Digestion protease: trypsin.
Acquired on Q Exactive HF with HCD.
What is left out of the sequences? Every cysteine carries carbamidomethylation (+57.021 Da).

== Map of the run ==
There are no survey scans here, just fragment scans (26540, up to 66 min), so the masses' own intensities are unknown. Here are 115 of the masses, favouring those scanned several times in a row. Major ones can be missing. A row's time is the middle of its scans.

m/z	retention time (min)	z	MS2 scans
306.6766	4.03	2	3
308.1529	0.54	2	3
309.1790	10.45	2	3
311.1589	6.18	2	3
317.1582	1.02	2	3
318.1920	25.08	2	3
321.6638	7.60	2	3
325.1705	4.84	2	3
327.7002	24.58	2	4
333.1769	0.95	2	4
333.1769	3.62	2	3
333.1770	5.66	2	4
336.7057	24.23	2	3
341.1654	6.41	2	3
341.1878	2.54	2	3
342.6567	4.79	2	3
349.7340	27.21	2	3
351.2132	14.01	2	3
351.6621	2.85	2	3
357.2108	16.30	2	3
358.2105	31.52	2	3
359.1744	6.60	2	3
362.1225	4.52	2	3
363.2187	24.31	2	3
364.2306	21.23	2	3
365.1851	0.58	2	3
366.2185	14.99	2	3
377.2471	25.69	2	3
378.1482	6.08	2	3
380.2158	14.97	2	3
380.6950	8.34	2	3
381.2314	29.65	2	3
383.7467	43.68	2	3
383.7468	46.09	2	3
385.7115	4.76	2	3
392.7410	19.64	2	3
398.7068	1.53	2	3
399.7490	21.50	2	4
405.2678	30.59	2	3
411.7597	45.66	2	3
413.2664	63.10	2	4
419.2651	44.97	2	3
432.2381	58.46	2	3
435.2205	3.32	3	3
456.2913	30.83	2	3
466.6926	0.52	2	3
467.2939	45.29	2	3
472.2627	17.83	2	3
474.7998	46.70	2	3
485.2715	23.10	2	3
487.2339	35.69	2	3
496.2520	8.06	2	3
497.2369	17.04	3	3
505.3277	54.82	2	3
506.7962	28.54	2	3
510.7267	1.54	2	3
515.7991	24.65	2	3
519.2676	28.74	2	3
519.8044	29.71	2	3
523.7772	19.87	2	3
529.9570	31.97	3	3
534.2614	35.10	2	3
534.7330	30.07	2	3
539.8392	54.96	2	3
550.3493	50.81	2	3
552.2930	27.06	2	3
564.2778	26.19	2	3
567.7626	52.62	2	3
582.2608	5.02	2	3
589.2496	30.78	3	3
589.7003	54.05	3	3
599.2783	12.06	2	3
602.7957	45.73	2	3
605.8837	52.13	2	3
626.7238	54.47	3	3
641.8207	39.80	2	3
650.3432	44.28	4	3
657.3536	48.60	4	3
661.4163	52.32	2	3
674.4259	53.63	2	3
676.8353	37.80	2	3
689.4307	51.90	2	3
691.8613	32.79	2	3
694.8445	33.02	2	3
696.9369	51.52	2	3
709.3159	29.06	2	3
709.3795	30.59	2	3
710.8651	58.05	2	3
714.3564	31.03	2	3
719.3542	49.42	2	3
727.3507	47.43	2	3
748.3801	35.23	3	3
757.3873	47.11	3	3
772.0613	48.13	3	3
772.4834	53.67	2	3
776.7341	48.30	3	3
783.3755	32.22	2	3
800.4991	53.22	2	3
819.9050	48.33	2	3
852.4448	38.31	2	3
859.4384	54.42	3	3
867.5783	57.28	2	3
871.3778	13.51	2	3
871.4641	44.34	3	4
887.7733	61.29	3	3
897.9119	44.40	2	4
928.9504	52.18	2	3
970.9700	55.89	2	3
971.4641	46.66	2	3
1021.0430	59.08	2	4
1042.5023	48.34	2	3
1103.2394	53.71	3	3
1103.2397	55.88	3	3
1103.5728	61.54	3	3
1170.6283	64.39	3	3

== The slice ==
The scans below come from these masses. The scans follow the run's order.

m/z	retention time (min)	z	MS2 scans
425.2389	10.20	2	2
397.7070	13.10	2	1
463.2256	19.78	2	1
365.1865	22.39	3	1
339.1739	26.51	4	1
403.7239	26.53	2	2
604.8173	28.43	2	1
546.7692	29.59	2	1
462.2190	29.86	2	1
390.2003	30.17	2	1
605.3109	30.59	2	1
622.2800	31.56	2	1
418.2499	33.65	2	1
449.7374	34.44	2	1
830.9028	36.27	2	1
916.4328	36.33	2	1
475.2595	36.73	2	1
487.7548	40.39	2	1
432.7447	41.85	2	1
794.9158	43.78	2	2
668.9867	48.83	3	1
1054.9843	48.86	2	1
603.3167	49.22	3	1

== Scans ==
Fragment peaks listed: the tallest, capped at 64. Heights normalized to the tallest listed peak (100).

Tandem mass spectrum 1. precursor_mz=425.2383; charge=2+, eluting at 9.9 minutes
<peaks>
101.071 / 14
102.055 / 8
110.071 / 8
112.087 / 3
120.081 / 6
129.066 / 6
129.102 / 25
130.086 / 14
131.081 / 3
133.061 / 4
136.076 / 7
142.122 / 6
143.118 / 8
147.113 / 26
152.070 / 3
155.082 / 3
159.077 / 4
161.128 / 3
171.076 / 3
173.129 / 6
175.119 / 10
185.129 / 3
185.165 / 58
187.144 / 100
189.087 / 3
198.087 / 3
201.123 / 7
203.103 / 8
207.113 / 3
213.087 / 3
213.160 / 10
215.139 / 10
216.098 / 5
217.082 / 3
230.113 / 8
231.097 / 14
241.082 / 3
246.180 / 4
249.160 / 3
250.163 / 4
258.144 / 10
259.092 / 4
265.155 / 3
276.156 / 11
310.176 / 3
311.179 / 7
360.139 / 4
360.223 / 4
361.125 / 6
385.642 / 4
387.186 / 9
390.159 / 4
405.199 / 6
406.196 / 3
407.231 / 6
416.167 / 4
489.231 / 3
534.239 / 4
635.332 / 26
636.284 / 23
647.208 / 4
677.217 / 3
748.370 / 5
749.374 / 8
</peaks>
Assigned peaks:
ion	m/z
y1 +K	147.113
y2 +V	246.180
y3 +N	360.223
y6 +SST	635.332
b2 +TI	215.139
y1-H2O	129.102
y1-NH3	130.086
a2	187.144
internal SSTN	390.159
Possible peptides: {"TISSTNVK": 0.95}

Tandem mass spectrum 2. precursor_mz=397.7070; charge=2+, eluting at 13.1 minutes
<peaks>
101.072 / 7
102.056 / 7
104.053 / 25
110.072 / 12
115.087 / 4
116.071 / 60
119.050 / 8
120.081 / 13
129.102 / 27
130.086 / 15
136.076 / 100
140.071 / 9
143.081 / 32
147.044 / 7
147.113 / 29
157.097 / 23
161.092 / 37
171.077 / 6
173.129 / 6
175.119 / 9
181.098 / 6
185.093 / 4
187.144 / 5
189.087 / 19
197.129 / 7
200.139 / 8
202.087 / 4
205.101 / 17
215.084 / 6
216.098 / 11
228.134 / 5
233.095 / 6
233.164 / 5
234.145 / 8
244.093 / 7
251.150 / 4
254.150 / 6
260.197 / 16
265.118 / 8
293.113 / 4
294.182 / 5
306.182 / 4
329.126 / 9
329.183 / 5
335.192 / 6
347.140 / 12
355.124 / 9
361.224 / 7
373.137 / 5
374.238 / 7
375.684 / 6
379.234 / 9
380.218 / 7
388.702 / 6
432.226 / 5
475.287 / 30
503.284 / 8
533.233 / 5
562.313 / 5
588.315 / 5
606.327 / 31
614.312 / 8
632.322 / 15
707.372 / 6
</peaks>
Assigned peaks:
ion	m/z
y1 +K	147.113
y2 +L	260.197
y3 +N	374.238
y4 +T	475.287
y5 +M	606.327
y6 +T	707.372
b2 +ST	189.087
y1-H2O	129.102
y1-NH3	130.086
y5-H2O	588.315
b2-H2O	171.077
a2	161.092
p-H2O 2+	388.702
internal MTN-H2O	329.126
internal TNL	329.183
internal MTN	347.140
Imm-M	104.053
Possible peptides: {"STMTNLK": 0.99}

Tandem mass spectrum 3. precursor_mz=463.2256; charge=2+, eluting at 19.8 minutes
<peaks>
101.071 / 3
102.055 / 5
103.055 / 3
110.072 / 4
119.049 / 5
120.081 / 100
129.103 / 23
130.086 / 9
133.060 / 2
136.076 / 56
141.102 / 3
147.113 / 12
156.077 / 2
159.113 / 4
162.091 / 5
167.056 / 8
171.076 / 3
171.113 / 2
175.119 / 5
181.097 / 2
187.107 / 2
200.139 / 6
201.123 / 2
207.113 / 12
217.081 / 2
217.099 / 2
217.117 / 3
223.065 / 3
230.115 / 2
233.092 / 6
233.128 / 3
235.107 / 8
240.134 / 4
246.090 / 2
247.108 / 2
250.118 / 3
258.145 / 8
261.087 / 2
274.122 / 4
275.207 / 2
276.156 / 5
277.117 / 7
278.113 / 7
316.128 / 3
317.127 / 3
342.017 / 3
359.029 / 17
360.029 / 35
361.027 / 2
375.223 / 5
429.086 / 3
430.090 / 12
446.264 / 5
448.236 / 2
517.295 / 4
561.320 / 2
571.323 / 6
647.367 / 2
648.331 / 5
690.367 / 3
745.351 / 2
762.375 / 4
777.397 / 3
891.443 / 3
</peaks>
Assigned peaks:
ion	m/z
y1 +K	147.113
y2 +E	276.156
y3 +V	375.223
y4 +A	446.264
y5 +A	517.295
y6 +M	648.331
y7 +N	762.375
b2 +YN	278.113
y1-H2O	129.103
y1-NH3	130.086
y2-H2O	258.145
y7-NH3	745.351
b2-NH3	261.087
a2	250.118
internal MAA	274.122
internal NMA	317.127
Imm-E	102.055
Imm-Y	136.076
Possible peptides: {"YNMAAVEK": 0.99}

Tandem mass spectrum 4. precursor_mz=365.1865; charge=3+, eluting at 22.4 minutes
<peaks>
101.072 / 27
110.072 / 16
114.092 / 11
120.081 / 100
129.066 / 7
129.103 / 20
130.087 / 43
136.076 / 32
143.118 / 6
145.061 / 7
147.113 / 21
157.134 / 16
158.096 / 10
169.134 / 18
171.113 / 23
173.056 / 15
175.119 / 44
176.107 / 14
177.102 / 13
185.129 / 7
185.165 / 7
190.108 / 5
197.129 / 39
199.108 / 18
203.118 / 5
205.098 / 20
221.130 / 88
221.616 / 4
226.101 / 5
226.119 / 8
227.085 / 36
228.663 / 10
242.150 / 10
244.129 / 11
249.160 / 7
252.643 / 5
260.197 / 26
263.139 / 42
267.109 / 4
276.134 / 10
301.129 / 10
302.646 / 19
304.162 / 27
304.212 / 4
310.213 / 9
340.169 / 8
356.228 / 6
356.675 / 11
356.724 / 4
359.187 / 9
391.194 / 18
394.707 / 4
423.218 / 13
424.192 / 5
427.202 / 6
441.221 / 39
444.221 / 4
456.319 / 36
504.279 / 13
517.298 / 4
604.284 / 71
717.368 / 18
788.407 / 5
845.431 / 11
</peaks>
Assigned peaks:
ion	m/z
y1 +R	175.119
y2 +E	304.162
y3 +H	441.221
y4 +Y	604.284
y4 2+	302.646
y5 +I	717.368
y5 2+	359.187
y6 +A	788.407
y6 2+	394.707
y7 +G	845.431
y7 2+	423.218
y3-NH3	424.192
a2	221.130
internal GA-CO	101.072
internal GA	129.066
internal AI-CO	157.134
internal FG-CO	177.102
internal AI	185.129
internal FG	205.098
internal GAI	242.150
internal HE	267.109
internal FGA	276.134
internal YH	301.129
Imm-H	110.072
Imm-F	120.081
Imm-Y	136.076
Possible peptides: {"TFGAIYHER": 0.99}

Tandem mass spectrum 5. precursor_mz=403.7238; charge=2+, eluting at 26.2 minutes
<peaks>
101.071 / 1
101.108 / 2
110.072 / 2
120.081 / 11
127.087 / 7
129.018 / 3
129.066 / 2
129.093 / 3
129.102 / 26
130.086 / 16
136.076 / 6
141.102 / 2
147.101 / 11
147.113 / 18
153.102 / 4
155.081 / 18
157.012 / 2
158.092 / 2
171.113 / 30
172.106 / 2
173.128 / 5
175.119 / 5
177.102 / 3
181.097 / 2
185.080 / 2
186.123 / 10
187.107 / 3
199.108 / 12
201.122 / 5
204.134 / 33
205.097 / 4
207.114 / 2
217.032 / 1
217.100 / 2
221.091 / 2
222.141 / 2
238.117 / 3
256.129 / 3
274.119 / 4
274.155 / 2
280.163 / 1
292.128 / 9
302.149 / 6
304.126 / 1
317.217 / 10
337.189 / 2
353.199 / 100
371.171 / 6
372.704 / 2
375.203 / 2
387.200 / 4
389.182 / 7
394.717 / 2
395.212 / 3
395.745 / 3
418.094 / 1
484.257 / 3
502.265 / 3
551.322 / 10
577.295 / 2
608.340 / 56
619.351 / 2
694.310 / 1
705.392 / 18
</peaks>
Assigned peaks:
ion	m/z
y1 +K	147.113
y2 +G	204.134
y3 +I	317.217
y5 +FS	551.322
y6 +G	608.340
y7 +P	705.392
y7 2+	353.199
b2 +TP	199.108
b3 +G	256.129
y1-H2O	129.102
y1-NH3	130.086
y2-H2O	186.123
y2-NH3	187.107
b2-H2O	181.097
b3-H2O	238.117
a2	171.113
p-H2O 2+	394.717
p-NH3 2+	395.212
internal PG-CO	127.087
internal PG	155.081
internal SI-CO	173.128
internal GF-CO	177.102
internal SI	201.122
internal GF	205.097
internal GFS-H2O	274.119
internal GFS	292.128
internal PGF	302.149
internal PGFS	389.182
internal PGFSI	502.265
Imm-K	101.108
Imm-F	120.081
Possible peptides: {"TPGFSIGK": 0.99}

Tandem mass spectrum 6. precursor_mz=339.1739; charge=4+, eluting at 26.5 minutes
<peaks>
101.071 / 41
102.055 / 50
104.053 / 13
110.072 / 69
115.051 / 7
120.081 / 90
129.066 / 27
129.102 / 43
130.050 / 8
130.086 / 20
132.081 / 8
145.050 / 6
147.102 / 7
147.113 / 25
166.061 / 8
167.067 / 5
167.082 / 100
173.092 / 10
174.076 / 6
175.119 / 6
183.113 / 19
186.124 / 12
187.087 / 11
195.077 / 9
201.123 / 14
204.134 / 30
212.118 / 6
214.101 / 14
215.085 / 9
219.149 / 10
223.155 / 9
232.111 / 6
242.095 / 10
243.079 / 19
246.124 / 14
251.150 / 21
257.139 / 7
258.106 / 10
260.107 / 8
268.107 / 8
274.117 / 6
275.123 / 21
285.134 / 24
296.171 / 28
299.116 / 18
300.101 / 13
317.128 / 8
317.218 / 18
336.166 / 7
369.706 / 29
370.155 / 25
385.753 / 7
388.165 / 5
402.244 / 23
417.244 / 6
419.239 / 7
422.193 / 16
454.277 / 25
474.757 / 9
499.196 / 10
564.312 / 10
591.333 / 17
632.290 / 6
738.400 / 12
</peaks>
Assigned peaks:
ion	m/z
y1 +K	147.113
y2 +G	204.134
y3 +L	317.218
y4 +H	454.277
y5 +H	591.333
y5 2+	296.171
y6 +F	738.400
y6 2+	369.706
y7 2+ +V	419.239
b2 +QM	260.107
b3 +G	317.128
b4 +A	388.165
y1-H2O	129.102
y1-NH3	130.086
y2-H2O	186.124
y8-H2O 2+	474.757
b2-H2O	242.095
b2-NH3	243.079
b3-H2O	299.116
b3-NH3	300.101
b4-H2O	370.155
b5-H2O	499.196
a1	101.071
a2	232.111
internal GA	129.066
internal HL-CO	223.155
internal HL	251.150
internal FH-CO	257.139
internal GAE	258.106
internal HH	275.123
internal FH	285.134
internal FHH	422.193
Imm-E	102.055
Imm-M	104.053
Imm-H	110.072
Imm-F	120.081
Possible peptides: {"QMGAEVFHHLGK": 0.99}

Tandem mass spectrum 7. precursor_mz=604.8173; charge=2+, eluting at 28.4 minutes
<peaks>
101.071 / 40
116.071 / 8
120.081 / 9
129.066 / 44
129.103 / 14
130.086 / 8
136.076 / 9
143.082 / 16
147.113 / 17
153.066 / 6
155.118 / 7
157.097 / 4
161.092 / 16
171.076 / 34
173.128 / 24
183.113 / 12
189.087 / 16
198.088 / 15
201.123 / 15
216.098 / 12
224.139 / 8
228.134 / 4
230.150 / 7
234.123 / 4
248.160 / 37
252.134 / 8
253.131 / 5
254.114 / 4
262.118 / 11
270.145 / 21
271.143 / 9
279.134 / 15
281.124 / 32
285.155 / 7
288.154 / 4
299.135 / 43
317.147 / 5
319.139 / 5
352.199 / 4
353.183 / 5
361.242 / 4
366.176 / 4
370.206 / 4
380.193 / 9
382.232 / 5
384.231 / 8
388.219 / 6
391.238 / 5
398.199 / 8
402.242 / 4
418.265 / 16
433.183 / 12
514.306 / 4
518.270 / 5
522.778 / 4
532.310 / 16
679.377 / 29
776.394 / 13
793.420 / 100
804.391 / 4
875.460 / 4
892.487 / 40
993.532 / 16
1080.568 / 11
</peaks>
Assigned peaks:
ion	m/z
y1 +K	147.113
y2 +T	248.160
y3 +I	361.242
y4 +G	418.265
y5 +N	532.310
y6 +F	679.377
y7 +N	793.420
y8 +V	892.487
y9 +T	993.532
y10 +S	1080.568
b2 +GA	129.066
b3 +S	216.098
b4 +T	317.147
y1-H2O	129.103
y1-NH3	130.086
y2-H2O	230.150
y7-NH3	776.394
y8-NH3	875.460
b3-H2O	198.088
b4-H2O	299.135
b5-H2O	398.199
a2	101.071
internal ST-CO	161.092
internal ST-H2O	171.076
internal TV-CO	173.128
internal TV-H2O	183.113
internal ST	189.087
internal TV	201.123
internal NF-CO	234.123
internal NF	262.118
internal STV-H2O	270.145
internal NGI	285.155
internal STV	288.154
internal FNG	319.139
internal NFNG	433.183
Imm-F	120.081
Possible peptides: {"GASTVNFNGITK": 0.99}

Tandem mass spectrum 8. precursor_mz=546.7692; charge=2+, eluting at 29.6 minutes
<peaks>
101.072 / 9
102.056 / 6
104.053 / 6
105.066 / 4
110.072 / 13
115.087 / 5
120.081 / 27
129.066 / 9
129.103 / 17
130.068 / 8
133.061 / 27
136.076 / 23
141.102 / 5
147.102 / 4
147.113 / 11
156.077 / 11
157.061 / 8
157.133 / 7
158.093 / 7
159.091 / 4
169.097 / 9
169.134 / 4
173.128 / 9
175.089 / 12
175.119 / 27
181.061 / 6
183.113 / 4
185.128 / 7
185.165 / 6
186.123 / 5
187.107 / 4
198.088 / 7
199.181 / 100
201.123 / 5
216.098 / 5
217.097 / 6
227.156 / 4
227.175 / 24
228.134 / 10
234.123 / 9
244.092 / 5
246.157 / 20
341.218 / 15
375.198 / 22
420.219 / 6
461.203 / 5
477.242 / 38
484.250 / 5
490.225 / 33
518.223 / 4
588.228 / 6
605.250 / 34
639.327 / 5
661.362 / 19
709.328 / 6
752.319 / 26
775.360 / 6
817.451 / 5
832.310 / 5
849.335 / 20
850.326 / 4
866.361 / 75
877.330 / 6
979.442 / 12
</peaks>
Assigned peaks:
ion	m/z
y1 +R	175.119
y2 +A	246.157
y3 +E	375.198
y4 +D	490.225
y5 +N[Deamidated]	605.250
y6 +F	752.319
y7 +N	866.361
y8 +I	979.442
b2 +II	227.175
b3 +N	341.218
y1-NH3	158.093
y5-NH3	588.228
y7-NH3	849.335
a2	199.181
internal IN	228.134
Imm-E	102.056
Imm-F	120.081
Possible peptides: {"IINFN[Deamidated]DEAR": 0.99}

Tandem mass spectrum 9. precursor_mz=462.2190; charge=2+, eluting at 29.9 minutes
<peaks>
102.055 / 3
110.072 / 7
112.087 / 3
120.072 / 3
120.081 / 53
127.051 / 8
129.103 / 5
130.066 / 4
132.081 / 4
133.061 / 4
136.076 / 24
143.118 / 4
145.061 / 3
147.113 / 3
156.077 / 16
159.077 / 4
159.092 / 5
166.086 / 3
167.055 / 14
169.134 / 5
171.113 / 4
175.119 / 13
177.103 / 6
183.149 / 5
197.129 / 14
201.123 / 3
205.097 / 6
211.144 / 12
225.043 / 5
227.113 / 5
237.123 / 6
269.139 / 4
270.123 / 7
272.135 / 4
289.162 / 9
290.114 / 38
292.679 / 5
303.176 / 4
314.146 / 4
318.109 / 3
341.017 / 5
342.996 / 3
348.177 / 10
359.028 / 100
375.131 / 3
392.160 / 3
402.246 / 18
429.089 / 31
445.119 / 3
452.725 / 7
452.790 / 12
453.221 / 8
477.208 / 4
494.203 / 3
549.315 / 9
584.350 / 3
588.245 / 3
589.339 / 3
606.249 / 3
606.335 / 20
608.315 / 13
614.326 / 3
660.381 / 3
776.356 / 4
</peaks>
Assigned peaks:
ion	m/z
y1 +H	156.077
y2 +A	227.113
y3 +S	314.146
y4 +Y	477.208
y5 +E	606.249
y7 +GI	776.356
b2 +FG	205.097
y5-H2O	588.245
a2	177.103
Imm-E	102.055
Imm-H	110.072
Imm-F	120.081
Imm-Y	136.076
Possible peptides: {"FGIEYSAH": 0.90}

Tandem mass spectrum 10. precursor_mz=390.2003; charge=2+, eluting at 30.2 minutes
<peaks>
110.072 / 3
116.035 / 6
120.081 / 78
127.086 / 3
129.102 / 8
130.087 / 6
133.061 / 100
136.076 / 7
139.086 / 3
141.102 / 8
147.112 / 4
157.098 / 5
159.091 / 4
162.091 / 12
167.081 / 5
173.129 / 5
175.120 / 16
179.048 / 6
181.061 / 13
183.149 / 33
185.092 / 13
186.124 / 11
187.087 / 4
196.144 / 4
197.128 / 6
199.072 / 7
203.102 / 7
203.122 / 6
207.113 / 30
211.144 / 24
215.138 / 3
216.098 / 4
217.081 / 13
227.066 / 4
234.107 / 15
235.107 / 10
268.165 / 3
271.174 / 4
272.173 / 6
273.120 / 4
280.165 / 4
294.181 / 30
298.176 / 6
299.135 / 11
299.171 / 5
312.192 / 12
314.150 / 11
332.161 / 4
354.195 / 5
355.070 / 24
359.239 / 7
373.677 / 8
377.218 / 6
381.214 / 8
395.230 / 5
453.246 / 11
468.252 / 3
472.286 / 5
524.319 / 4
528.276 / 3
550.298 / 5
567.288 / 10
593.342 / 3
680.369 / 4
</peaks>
Assigned peaks:
ion	m/z
y1 +N	133.061
y2 +T	234.107
b2 +FS	235.107
b3 +P	332.161
y1-NH3	116.035
y2-H2O	216.098
y2-NH3	217.081
b3-H2O	314.150
b5-H2O	528.276
a2	207.113
internal SPL-H2O	280.165
internal PLT-H2O	294.181
internal SPL	298.176
internal PLT	312.192
Imm-F	120.081
Possible peptides: {"FSPLTTN": 0.80}

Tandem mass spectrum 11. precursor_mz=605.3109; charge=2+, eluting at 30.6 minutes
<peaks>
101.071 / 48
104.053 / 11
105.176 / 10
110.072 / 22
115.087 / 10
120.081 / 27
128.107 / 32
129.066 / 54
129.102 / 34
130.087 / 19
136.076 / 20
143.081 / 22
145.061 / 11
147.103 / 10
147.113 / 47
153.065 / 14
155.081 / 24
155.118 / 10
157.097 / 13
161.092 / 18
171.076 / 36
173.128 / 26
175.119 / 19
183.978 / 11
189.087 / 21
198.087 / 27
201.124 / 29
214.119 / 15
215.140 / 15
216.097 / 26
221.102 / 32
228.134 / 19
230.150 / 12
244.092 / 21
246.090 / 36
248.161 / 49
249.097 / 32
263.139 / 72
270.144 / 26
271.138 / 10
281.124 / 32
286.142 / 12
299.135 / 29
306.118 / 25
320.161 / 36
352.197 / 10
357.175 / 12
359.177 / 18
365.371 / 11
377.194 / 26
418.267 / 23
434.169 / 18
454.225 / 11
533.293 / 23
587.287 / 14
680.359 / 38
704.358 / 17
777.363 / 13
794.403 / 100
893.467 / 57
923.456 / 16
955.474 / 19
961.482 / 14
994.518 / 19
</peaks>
Compared with scan 7, the neutral mass is about 0.99 Da heavier. The peaks in common include scan 7's b2, b3, y1, y2 and y4. Shifted by that mass: scan 7's y5 to 533.293, y6 to 680.359, y7 to 794.403, y8 to 893.467, y9 to 994.518.
Assigned peaks:
ion	m/z
y1 +K	147.113
y2 +T	248.161
y4 +GI	418.267
y5 +N[Deamidated]	533.293
y6 +F	680.359
y7 +N	794.403
y8 +V	893.467
y9 +T	994.518
b2 +GA	129.066
b3 +S	216.097
y1-H2O	129.102
y1-NH3	130.087
y2-H2O	230.150
b3-H2O	198.087
b4-H2O	299.135
a2	101.071
internal NFN[Deamidated]G	434.169
Imm-F	120.081
Possible peptides: {"GASTVNFN[Deamidated]GITK": 0.99}

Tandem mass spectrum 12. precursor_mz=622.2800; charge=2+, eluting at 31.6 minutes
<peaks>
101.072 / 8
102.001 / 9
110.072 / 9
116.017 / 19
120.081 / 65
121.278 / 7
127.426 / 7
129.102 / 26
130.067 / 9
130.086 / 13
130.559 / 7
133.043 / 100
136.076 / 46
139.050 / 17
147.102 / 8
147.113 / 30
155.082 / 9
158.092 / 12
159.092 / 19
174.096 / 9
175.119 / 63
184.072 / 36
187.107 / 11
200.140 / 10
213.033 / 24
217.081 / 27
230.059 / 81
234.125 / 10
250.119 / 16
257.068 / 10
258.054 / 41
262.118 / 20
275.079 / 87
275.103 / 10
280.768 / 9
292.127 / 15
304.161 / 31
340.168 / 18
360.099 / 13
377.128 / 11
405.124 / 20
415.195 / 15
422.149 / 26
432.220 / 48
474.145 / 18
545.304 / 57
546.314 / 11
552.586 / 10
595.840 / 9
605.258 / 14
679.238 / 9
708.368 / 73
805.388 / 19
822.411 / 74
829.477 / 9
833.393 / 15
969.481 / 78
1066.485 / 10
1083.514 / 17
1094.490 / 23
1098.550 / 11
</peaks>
Assigned peaks:
ion	m/z
y1 +R	175.119
y2 +E	304.161
y3 +Q	432.220
y4 +L	545.304
y5 +Y	708.368
y6 +N	822.411
y7 +F	969.481
y8 +N	1083.514
b2 +CN	275.079
b3 +F	422.149
y1-NH3	158.092
y3-NH3	415.195
y6-NH3	805.388
b2-H2O	257.068
b2-NH3	258.054
b3-NH3	405.124
a1	133.043
internal NF-CO	234.125
internal NF	262.118
Imm-Q	101.072
Imm-F	120.081
Imm-Y	136.076
Possible peptides: {"CNFNYLQER": 0.99}

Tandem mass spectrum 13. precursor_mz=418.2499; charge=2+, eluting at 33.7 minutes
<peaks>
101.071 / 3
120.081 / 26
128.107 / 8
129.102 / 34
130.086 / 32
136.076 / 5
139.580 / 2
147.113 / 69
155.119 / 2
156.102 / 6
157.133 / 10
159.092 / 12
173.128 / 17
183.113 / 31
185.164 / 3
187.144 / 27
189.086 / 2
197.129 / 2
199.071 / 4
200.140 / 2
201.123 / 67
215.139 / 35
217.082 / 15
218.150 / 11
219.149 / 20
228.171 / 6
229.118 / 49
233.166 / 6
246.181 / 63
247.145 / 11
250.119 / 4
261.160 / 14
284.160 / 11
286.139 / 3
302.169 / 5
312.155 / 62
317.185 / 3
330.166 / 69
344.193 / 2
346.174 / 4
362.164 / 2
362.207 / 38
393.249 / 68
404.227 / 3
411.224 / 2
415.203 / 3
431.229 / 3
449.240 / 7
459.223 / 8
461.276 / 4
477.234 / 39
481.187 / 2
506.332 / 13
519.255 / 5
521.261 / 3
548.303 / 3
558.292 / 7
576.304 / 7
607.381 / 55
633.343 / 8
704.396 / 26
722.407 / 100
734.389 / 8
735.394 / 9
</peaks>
Assigned peaks:
ion	m/z
y1 +K	147.113
y2 +V	246.181
y3 +F	393.249
y4 +I	506.332
y5 +T	607.381
y6 +D	722.407
b2 +ID	229.118
b3 +T	330.166
y1-H2O	129.102
y1-NH3	130.086
y2-H2O	228.171
y6-H2O	704.396
b3-H2O	312.155
a2	201.123
a3	302.169
internal TI-CO	187.144
internal DT-CO	189.086
internal TI-H2O	197.129
internal DT-H2O	199.071
internal TI	215.139
internal DT	217.082
internal FV-CO	219.149
internal IF-CO	233.166
internal FV	247.145
internal IF	261.160
internal TIF	362.207
internal TIFV	461.276
internal DTIF	477.234
Imm-F	120.081
Possible peptides: {"IDTIFVK": 0.99}

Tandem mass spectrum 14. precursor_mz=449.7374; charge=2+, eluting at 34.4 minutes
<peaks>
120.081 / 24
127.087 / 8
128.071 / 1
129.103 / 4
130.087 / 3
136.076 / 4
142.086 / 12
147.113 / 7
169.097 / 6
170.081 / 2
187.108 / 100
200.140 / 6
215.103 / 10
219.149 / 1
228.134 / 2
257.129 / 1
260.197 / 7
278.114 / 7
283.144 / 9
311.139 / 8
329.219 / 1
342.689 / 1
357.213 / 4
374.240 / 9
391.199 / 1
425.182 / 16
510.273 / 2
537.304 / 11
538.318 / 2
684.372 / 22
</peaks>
Assigned peaks:
ion	m/z
y1 +K	147.113
y2 +I	260.197
y3 +N	374.240
y4 +Y	537.304
y5 +F	684.372
y5 2+	342.689
b2 +DV	215.103
y1-H2O	129.103
y1-NH3	130.087
y3-NH3	357.213
a2	187.108
internal NI-CO	200.140
internal NI	228.134
internal YN	278.114
internal FY-CO	283.144
internal FY	311.139
internal YNI	391.199
internal FYN	425.182
Imm-F	120.081
Imm-Y	136.076
Possible peptides: {"DVFYNIK": 0.99}

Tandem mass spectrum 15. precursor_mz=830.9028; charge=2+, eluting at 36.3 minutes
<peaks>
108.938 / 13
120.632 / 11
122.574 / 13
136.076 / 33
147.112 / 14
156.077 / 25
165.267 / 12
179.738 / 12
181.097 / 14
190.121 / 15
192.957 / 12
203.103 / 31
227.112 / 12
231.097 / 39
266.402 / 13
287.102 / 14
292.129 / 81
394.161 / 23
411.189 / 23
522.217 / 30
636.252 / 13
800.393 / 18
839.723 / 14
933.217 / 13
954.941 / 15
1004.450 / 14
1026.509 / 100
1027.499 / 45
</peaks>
Assigned peaks:
ion	m/z
y1 +H	156.077
y2 +A	227.112
y9	1026.509
b2 +TE	231.097
b3 +Y	394.161
b4 +Q	522.217
a2	203.103
internal YQ	292.129
Imm-Y	136.076
Possible peptides: {"TEYQIPTQTCVLAH": 0.90}

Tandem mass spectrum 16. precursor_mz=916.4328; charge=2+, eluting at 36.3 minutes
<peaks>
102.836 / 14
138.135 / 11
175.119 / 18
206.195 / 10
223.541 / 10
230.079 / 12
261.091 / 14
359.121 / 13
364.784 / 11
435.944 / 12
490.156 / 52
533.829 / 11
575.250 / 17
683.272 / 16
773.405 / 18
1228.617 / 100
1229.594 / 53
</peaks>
Assigned peaks:
ion	m/z
y1 +R	175.119
y7	773.405
y12	1228.617
b2 +ME	261.091
b4 +ND	490.156
b6-NH3	683.272
internal ND	230.079
internal END	359.121
Possible peptides: {"MENDIPATADGEVAEIR with an M+1 precursor": 0.90}

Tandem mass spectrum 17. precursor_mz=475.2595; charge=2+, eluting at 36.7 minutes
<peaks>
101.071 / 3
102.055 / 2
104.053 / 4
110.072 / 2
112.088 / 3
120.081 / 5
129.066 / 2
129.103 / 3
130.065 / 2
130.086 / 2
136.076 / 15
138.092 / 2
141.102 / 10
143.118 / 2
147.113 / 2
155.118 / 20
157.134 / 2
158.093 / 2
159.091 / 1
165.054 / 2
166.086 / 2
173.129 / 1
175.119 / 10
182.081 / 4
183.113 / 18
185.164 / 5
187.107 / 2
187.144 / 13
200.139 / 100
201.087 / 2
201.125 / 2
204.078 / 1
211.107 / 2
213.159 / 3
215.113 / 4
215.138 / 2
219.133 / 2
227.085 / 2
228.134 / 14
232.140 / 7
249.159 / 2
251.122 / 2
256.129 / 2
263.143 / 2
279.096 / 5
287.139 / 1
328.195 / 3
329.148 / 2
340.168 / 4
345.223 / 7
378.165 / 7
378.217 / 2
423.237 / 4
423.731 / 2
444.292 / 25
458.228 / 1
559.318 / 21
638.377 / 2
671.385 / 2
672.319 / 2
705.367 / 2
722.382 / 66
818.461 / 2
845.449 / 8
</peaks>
Assigned peaks:
ion	m/z
y1 +R	175.119
y2 +G	232.140
y3 +I	345.223
y4 +V	444.292
y5 +D	559.318
y6 +Y	722.382
b2 +NI	228.134
y1-NH3	158.093
y2-NH3	215.113
y3-NH3	328.195
b2-NH3	211.107
a2	200.139
internal VI-CO	185.164
internal VI	213.159
internal YD	279.096
internal YDV	378.165
Imm-R-NH3	112.088
Imm-Y	136.076
Possible peptides: {"NIYDVIGR": 0.99}

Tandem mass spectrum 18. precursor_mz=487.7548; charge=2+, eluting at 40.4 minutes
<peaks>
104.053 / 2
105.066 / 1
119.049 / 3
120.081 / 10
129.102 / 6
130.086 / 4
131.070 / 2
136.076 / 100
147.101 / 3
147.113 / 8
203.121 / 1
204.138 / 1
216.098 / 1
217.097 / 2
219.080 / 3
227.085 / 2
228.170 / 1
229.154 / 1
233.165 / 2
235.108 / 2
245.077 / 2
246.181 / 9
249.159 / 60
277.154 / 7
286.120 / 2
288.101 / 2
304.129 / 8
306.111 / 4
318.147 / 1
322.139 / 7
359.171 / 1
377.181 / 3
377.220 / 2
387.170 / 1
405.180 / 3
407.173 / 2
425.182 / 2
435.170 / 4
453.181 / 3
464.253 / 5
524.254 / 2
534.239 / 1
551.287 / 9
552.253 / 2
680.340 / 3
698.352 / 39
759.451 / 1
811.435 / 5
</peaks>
Assigned peaks:
ion	m/z
y1 +K	147.113
y2 +V	246.181
y3 +M	377.220
y4 +S	464.253
y5 +S	551.287
y6 +F	698.352
y7 +I	811.435
b2 +YI	277.154
y1-H2O	129.102
y1-NH3	130.086
y2-H2O	228.170
y2-NH3	229.154
y6-H2O	680.340
a2	249.159
internal FS-H2O	217.097
internal SM	219.080
internal FS	235.108
internal SSM-H2O	288.101
internal FSS-H2O	304.129
internal SSM	306.111
internal SMV	318.147
internal FSS	322.139
internal SSMV	405.180
internal FSSM	453.181
Imm-M	104.053
Imm-F	120.081
Imm-Y	136.076
Possible peptides: {"YIFSSMVK": 0.99}

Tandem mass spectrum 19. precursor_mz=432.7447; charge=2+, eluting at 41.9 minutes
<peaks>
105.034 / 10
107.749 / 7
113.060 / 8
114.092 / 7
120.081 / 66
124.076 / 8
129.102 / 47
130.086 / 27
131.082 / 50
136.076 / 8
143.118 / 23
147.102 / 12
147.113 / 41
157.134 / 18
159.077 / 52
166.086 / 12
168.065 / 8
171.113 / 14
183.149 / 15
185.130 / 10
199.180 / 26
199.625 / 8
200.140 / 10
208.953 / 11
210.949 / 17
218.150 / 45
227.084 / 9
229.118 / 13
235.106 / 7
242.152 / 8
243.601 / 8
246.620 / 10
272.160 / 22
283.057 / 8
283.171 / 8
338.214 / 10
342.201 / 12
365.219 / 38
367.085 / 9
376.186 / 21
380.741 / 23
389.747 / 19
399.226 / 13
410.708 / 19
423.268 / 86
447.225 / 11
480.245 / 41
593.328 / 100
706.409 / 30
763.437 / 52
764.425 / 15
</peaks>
Assigned peaks:
ion	m/z
y1 +K	147.113
y2 +A	218.150
y3 +F	365.219
y4 +D	480.245
y5 +L	593.328
y6 +I	706.409
y7 +G	763.437
b2 +TG	159.077
b3 +I	272.160
y1-H2O	129.102
y1-NH3	130.086
y2-H2O	200.140
a2	131.082
internal GI-CO	143.118
internal GI	171.113
internal LD	229.118
internal ILD	342.201
internal LDF	376.186
internal GILD	399.226
internal LDFA	447.225
Imm-F	120.081
Possible peptides: {"TGILDFAK": 0.99}

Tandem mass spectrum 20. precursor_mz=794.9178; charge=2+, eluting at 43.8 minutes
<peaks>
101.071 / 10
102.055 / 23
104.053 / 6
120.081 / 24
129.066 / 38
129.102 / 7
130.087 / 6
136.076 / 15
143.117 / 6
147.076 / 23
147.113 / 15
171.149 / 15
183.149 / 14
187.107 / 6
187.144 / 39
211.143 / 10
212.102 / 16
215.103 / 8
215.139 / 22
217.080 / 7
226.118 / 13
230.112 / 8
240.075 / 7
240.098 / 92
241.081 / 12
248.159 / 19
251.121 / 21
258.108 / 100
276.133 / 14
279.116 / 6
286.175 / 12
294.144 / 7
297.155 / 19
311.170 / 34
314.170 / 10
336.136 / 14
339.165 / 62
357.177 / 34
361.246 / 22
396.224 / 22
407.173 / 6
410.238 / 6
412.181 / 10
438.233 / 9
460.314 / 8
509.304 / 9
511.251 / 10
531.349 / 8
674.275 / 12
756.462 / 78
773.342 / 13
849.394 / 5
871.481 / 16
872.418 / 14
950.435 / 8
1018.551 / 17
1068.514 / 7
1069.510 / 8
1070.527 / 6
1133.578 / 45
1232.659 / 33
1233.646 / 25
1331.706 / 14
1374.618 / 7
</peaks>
Assigned peaks:
ion	m/z
y1 +K	147.113
y2 +T	248.159
y3 +I	361.246
y4 +V	460.314
y5 +A	531.349
y7 +PQ	756.462
y8 +D	871.481
y9 +F	1018.551
y10 +D	1133.578
y11 +V	1232.659
y12 +V	1331.706
b2 +EQ	258.108
b3 +V	357.177
y1-H2O	129.102
y1-NH3	130.087
b2-H2O	240.098
b2-NH3	241.081
b3-H2O	339.165
b4-H2O	438.233
a1	102.055
a2	230.112
internal VD-CO	187.107
internal IT-CO	187.144
internal VD	215.103
internal IT	215.139
internal PQ	226.118
internal PQA	297.155
internal VVD	314.170
internal PQAV	396.224
internal DPQA	412.181
internal PQAVI	509.304
Imm-Q	101.071
Imm-F	120.081
Possible peptides: {"EQVVDFDPQAVITK": 0.99}

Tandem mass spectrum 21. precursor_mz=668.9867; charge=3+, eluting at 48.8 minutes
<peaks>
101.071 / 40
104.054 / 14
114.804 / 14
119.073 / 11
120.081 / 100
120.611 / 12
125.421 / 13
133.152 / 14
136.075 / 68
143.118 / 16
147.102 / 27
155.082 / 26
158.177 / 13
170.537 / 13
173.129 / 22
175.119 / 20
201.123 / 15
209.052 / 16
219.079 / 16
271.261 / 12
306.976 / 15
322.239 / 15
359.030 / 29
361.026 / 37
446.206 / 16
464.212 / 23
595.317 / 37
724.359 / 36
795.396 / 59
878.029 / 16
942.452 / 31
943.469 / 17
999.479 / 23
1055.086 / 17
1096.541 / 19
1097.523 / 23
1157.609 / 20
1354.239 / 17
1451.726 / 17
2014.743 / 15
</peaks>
Assigned peaks:
ion	m/z
y1 +R	175.119
y5	595.317
y6 +E	724.359
y7 +A	795.396
y8 +F	942.452
y9 +G	999.479
y10 +P	1096.541
b4	464.212
b4-H2O	446.206
internal PG	155.082
internal IS-CO	173.129
internal IS	201.123
internal SM	219.079
Imm-Q	101.071
Imm-M	104.054
Imm-F	120.081
Imm-Y	136.075
Possible peptides: {"YTQAISMNPGFAESYLGR": 0.90}

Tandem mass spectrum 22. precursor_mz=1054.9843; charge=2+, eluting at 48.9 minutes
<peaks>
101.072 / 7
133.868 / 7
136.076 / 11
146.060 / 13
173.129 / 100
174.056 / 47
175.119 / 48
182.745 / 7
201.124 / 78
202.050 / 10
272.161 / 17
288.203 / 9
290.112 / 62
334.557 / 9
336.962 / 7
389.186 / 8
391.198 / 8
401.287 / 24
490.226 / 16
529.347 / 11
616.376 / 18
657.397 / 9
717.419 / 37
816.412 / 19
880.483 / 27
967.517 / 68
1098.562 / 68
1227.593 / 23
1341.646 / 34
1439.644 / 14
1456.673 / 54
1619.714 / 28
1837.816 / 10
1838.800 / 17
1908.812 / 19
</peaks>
Assigned peaks:
ion	m/z
y1 +R	175.119
y2 +I	288.203
y3 +L	401.287
y4 +Q	529.347
y5 +S	616.376
y6 +T	717.419
y7 +Y	880.483
y8 +S	967.517
y9 +M	1098.562
y10 +E	1227.593
y11 +N	1341.646
y12 +D	1456.673
y13 +Y	1619.714
y14 +W[Dioxidation]	1837.816
y15 +A	1908.812
b2 +TV	201.124
b3 +A	272.161
b4 +W[Dioxidation]	490.226
y12-NH3	1439.644
a2	173.129
internal AW[Dioxidation]	290.112
Imm-Q	101.072
Imm-Y	136.076
Possible peptides: {"TVAW[Dioxidation]YDNEMSYTSQLIR": 0.90}

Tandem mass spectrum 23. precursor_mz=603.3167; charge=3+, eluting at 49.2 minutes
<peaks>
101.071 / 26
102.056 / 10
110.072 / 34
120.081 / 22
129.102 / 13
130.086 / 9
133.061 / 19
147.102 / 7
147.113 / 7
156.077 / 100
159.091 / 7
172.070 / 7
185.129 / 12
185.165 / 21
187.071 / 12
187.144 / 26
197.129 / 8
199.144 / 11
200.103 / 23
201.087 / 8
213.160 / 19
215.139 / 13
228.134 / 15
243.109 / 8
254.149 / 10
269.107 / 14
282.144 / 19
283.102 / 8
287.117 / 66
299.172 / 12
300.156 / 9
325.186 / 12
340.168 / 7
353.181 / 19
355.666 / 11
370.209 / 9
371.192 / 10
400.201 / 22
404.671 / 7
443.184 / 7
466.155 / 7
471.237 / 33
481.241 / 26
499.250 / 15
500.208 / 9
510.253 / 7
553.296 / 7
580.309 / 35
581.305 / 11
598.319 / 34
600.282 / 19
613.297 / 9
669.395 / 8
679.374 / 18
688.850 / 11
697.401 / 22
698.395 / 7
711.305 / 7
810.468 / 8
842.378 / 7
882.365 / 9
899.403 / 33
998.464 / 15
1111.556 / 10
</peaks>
Assigned peaks:
ion	m/z
y1 +H	156.077
y2 +M	287.117
y3 +I	400.201
y4 +A	471.237
y5 +E	600.282
y7 +NQ	842.378
y8 +G	899.403
y9 +V	998.464
y10 +L	1111.556
b2 +EG	187.071
b3 +L	300.156
b4 +A	371.192
b5 +Q	499.250
b6 +V	598.319
b8 +VL	810.468
y2-H2O	269.107
y6-H2O 2+	355.666
b3-H2O	282.144
b4-H2O	353.181
b5-H2O	481.241
b6-H2O	580.309
b7-H2O	679.374
a1	102.056
internal GN	172.070
internal LA	185.129
internal VL-CO	185.165
internal VV	199.144
internal AQ	200.103
internal EA	201.087
internal VL	213.160
internal QV	228.134
internal NQ	243.109
internal AQV	299.172
internal GLAQ	370.209
Imm-Q	101.071
Imm-H	110.072
Possible peptides: {"EGLAQVVLVGNQEAIMH": 0.99}

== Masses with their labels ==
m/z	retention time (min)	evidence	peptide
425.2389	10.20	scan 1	TISSTNVK
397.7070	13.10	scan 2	STMTNLK
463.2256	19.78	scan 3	YNMAAVEK
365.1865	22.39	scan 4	TFGAIYHER
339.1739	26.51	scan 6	QMGAEVFHHLGK
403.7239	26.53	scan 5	TPGFSIGK
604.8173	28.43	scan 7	GASTVNFNGITK
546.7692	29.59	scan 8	IINFN[Deamidated]DEAR
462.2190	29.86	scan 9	FGIEYSAH
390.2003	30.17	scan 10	FSPLTTN (uncertain)
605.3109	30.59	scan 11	GASTVNFN[Deamidated]GITK
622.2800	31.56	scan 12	CNFNYLQER
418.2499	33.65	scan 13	IDTIFVK
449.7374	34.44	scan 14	DVFYNIK
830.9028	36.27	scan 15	TEYQIPTQTCVLAH
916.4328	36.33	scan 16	MENDIPATADGEVAEIR with an M+1 precursor
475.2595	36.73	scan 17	NIYDVIGR
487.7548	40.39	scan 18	YIFSSMVK
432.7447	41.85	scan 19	TGILDFAK
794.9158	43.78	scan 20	EQVVDFDPQAVITK
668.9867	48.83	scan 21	YTQAISMNPGFAESYLGR
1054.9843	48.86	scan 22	TVAW[Dioxidation]YDNEMSYTSQLIR
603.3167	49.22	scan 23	EGLAQVVLVGNQEAIMH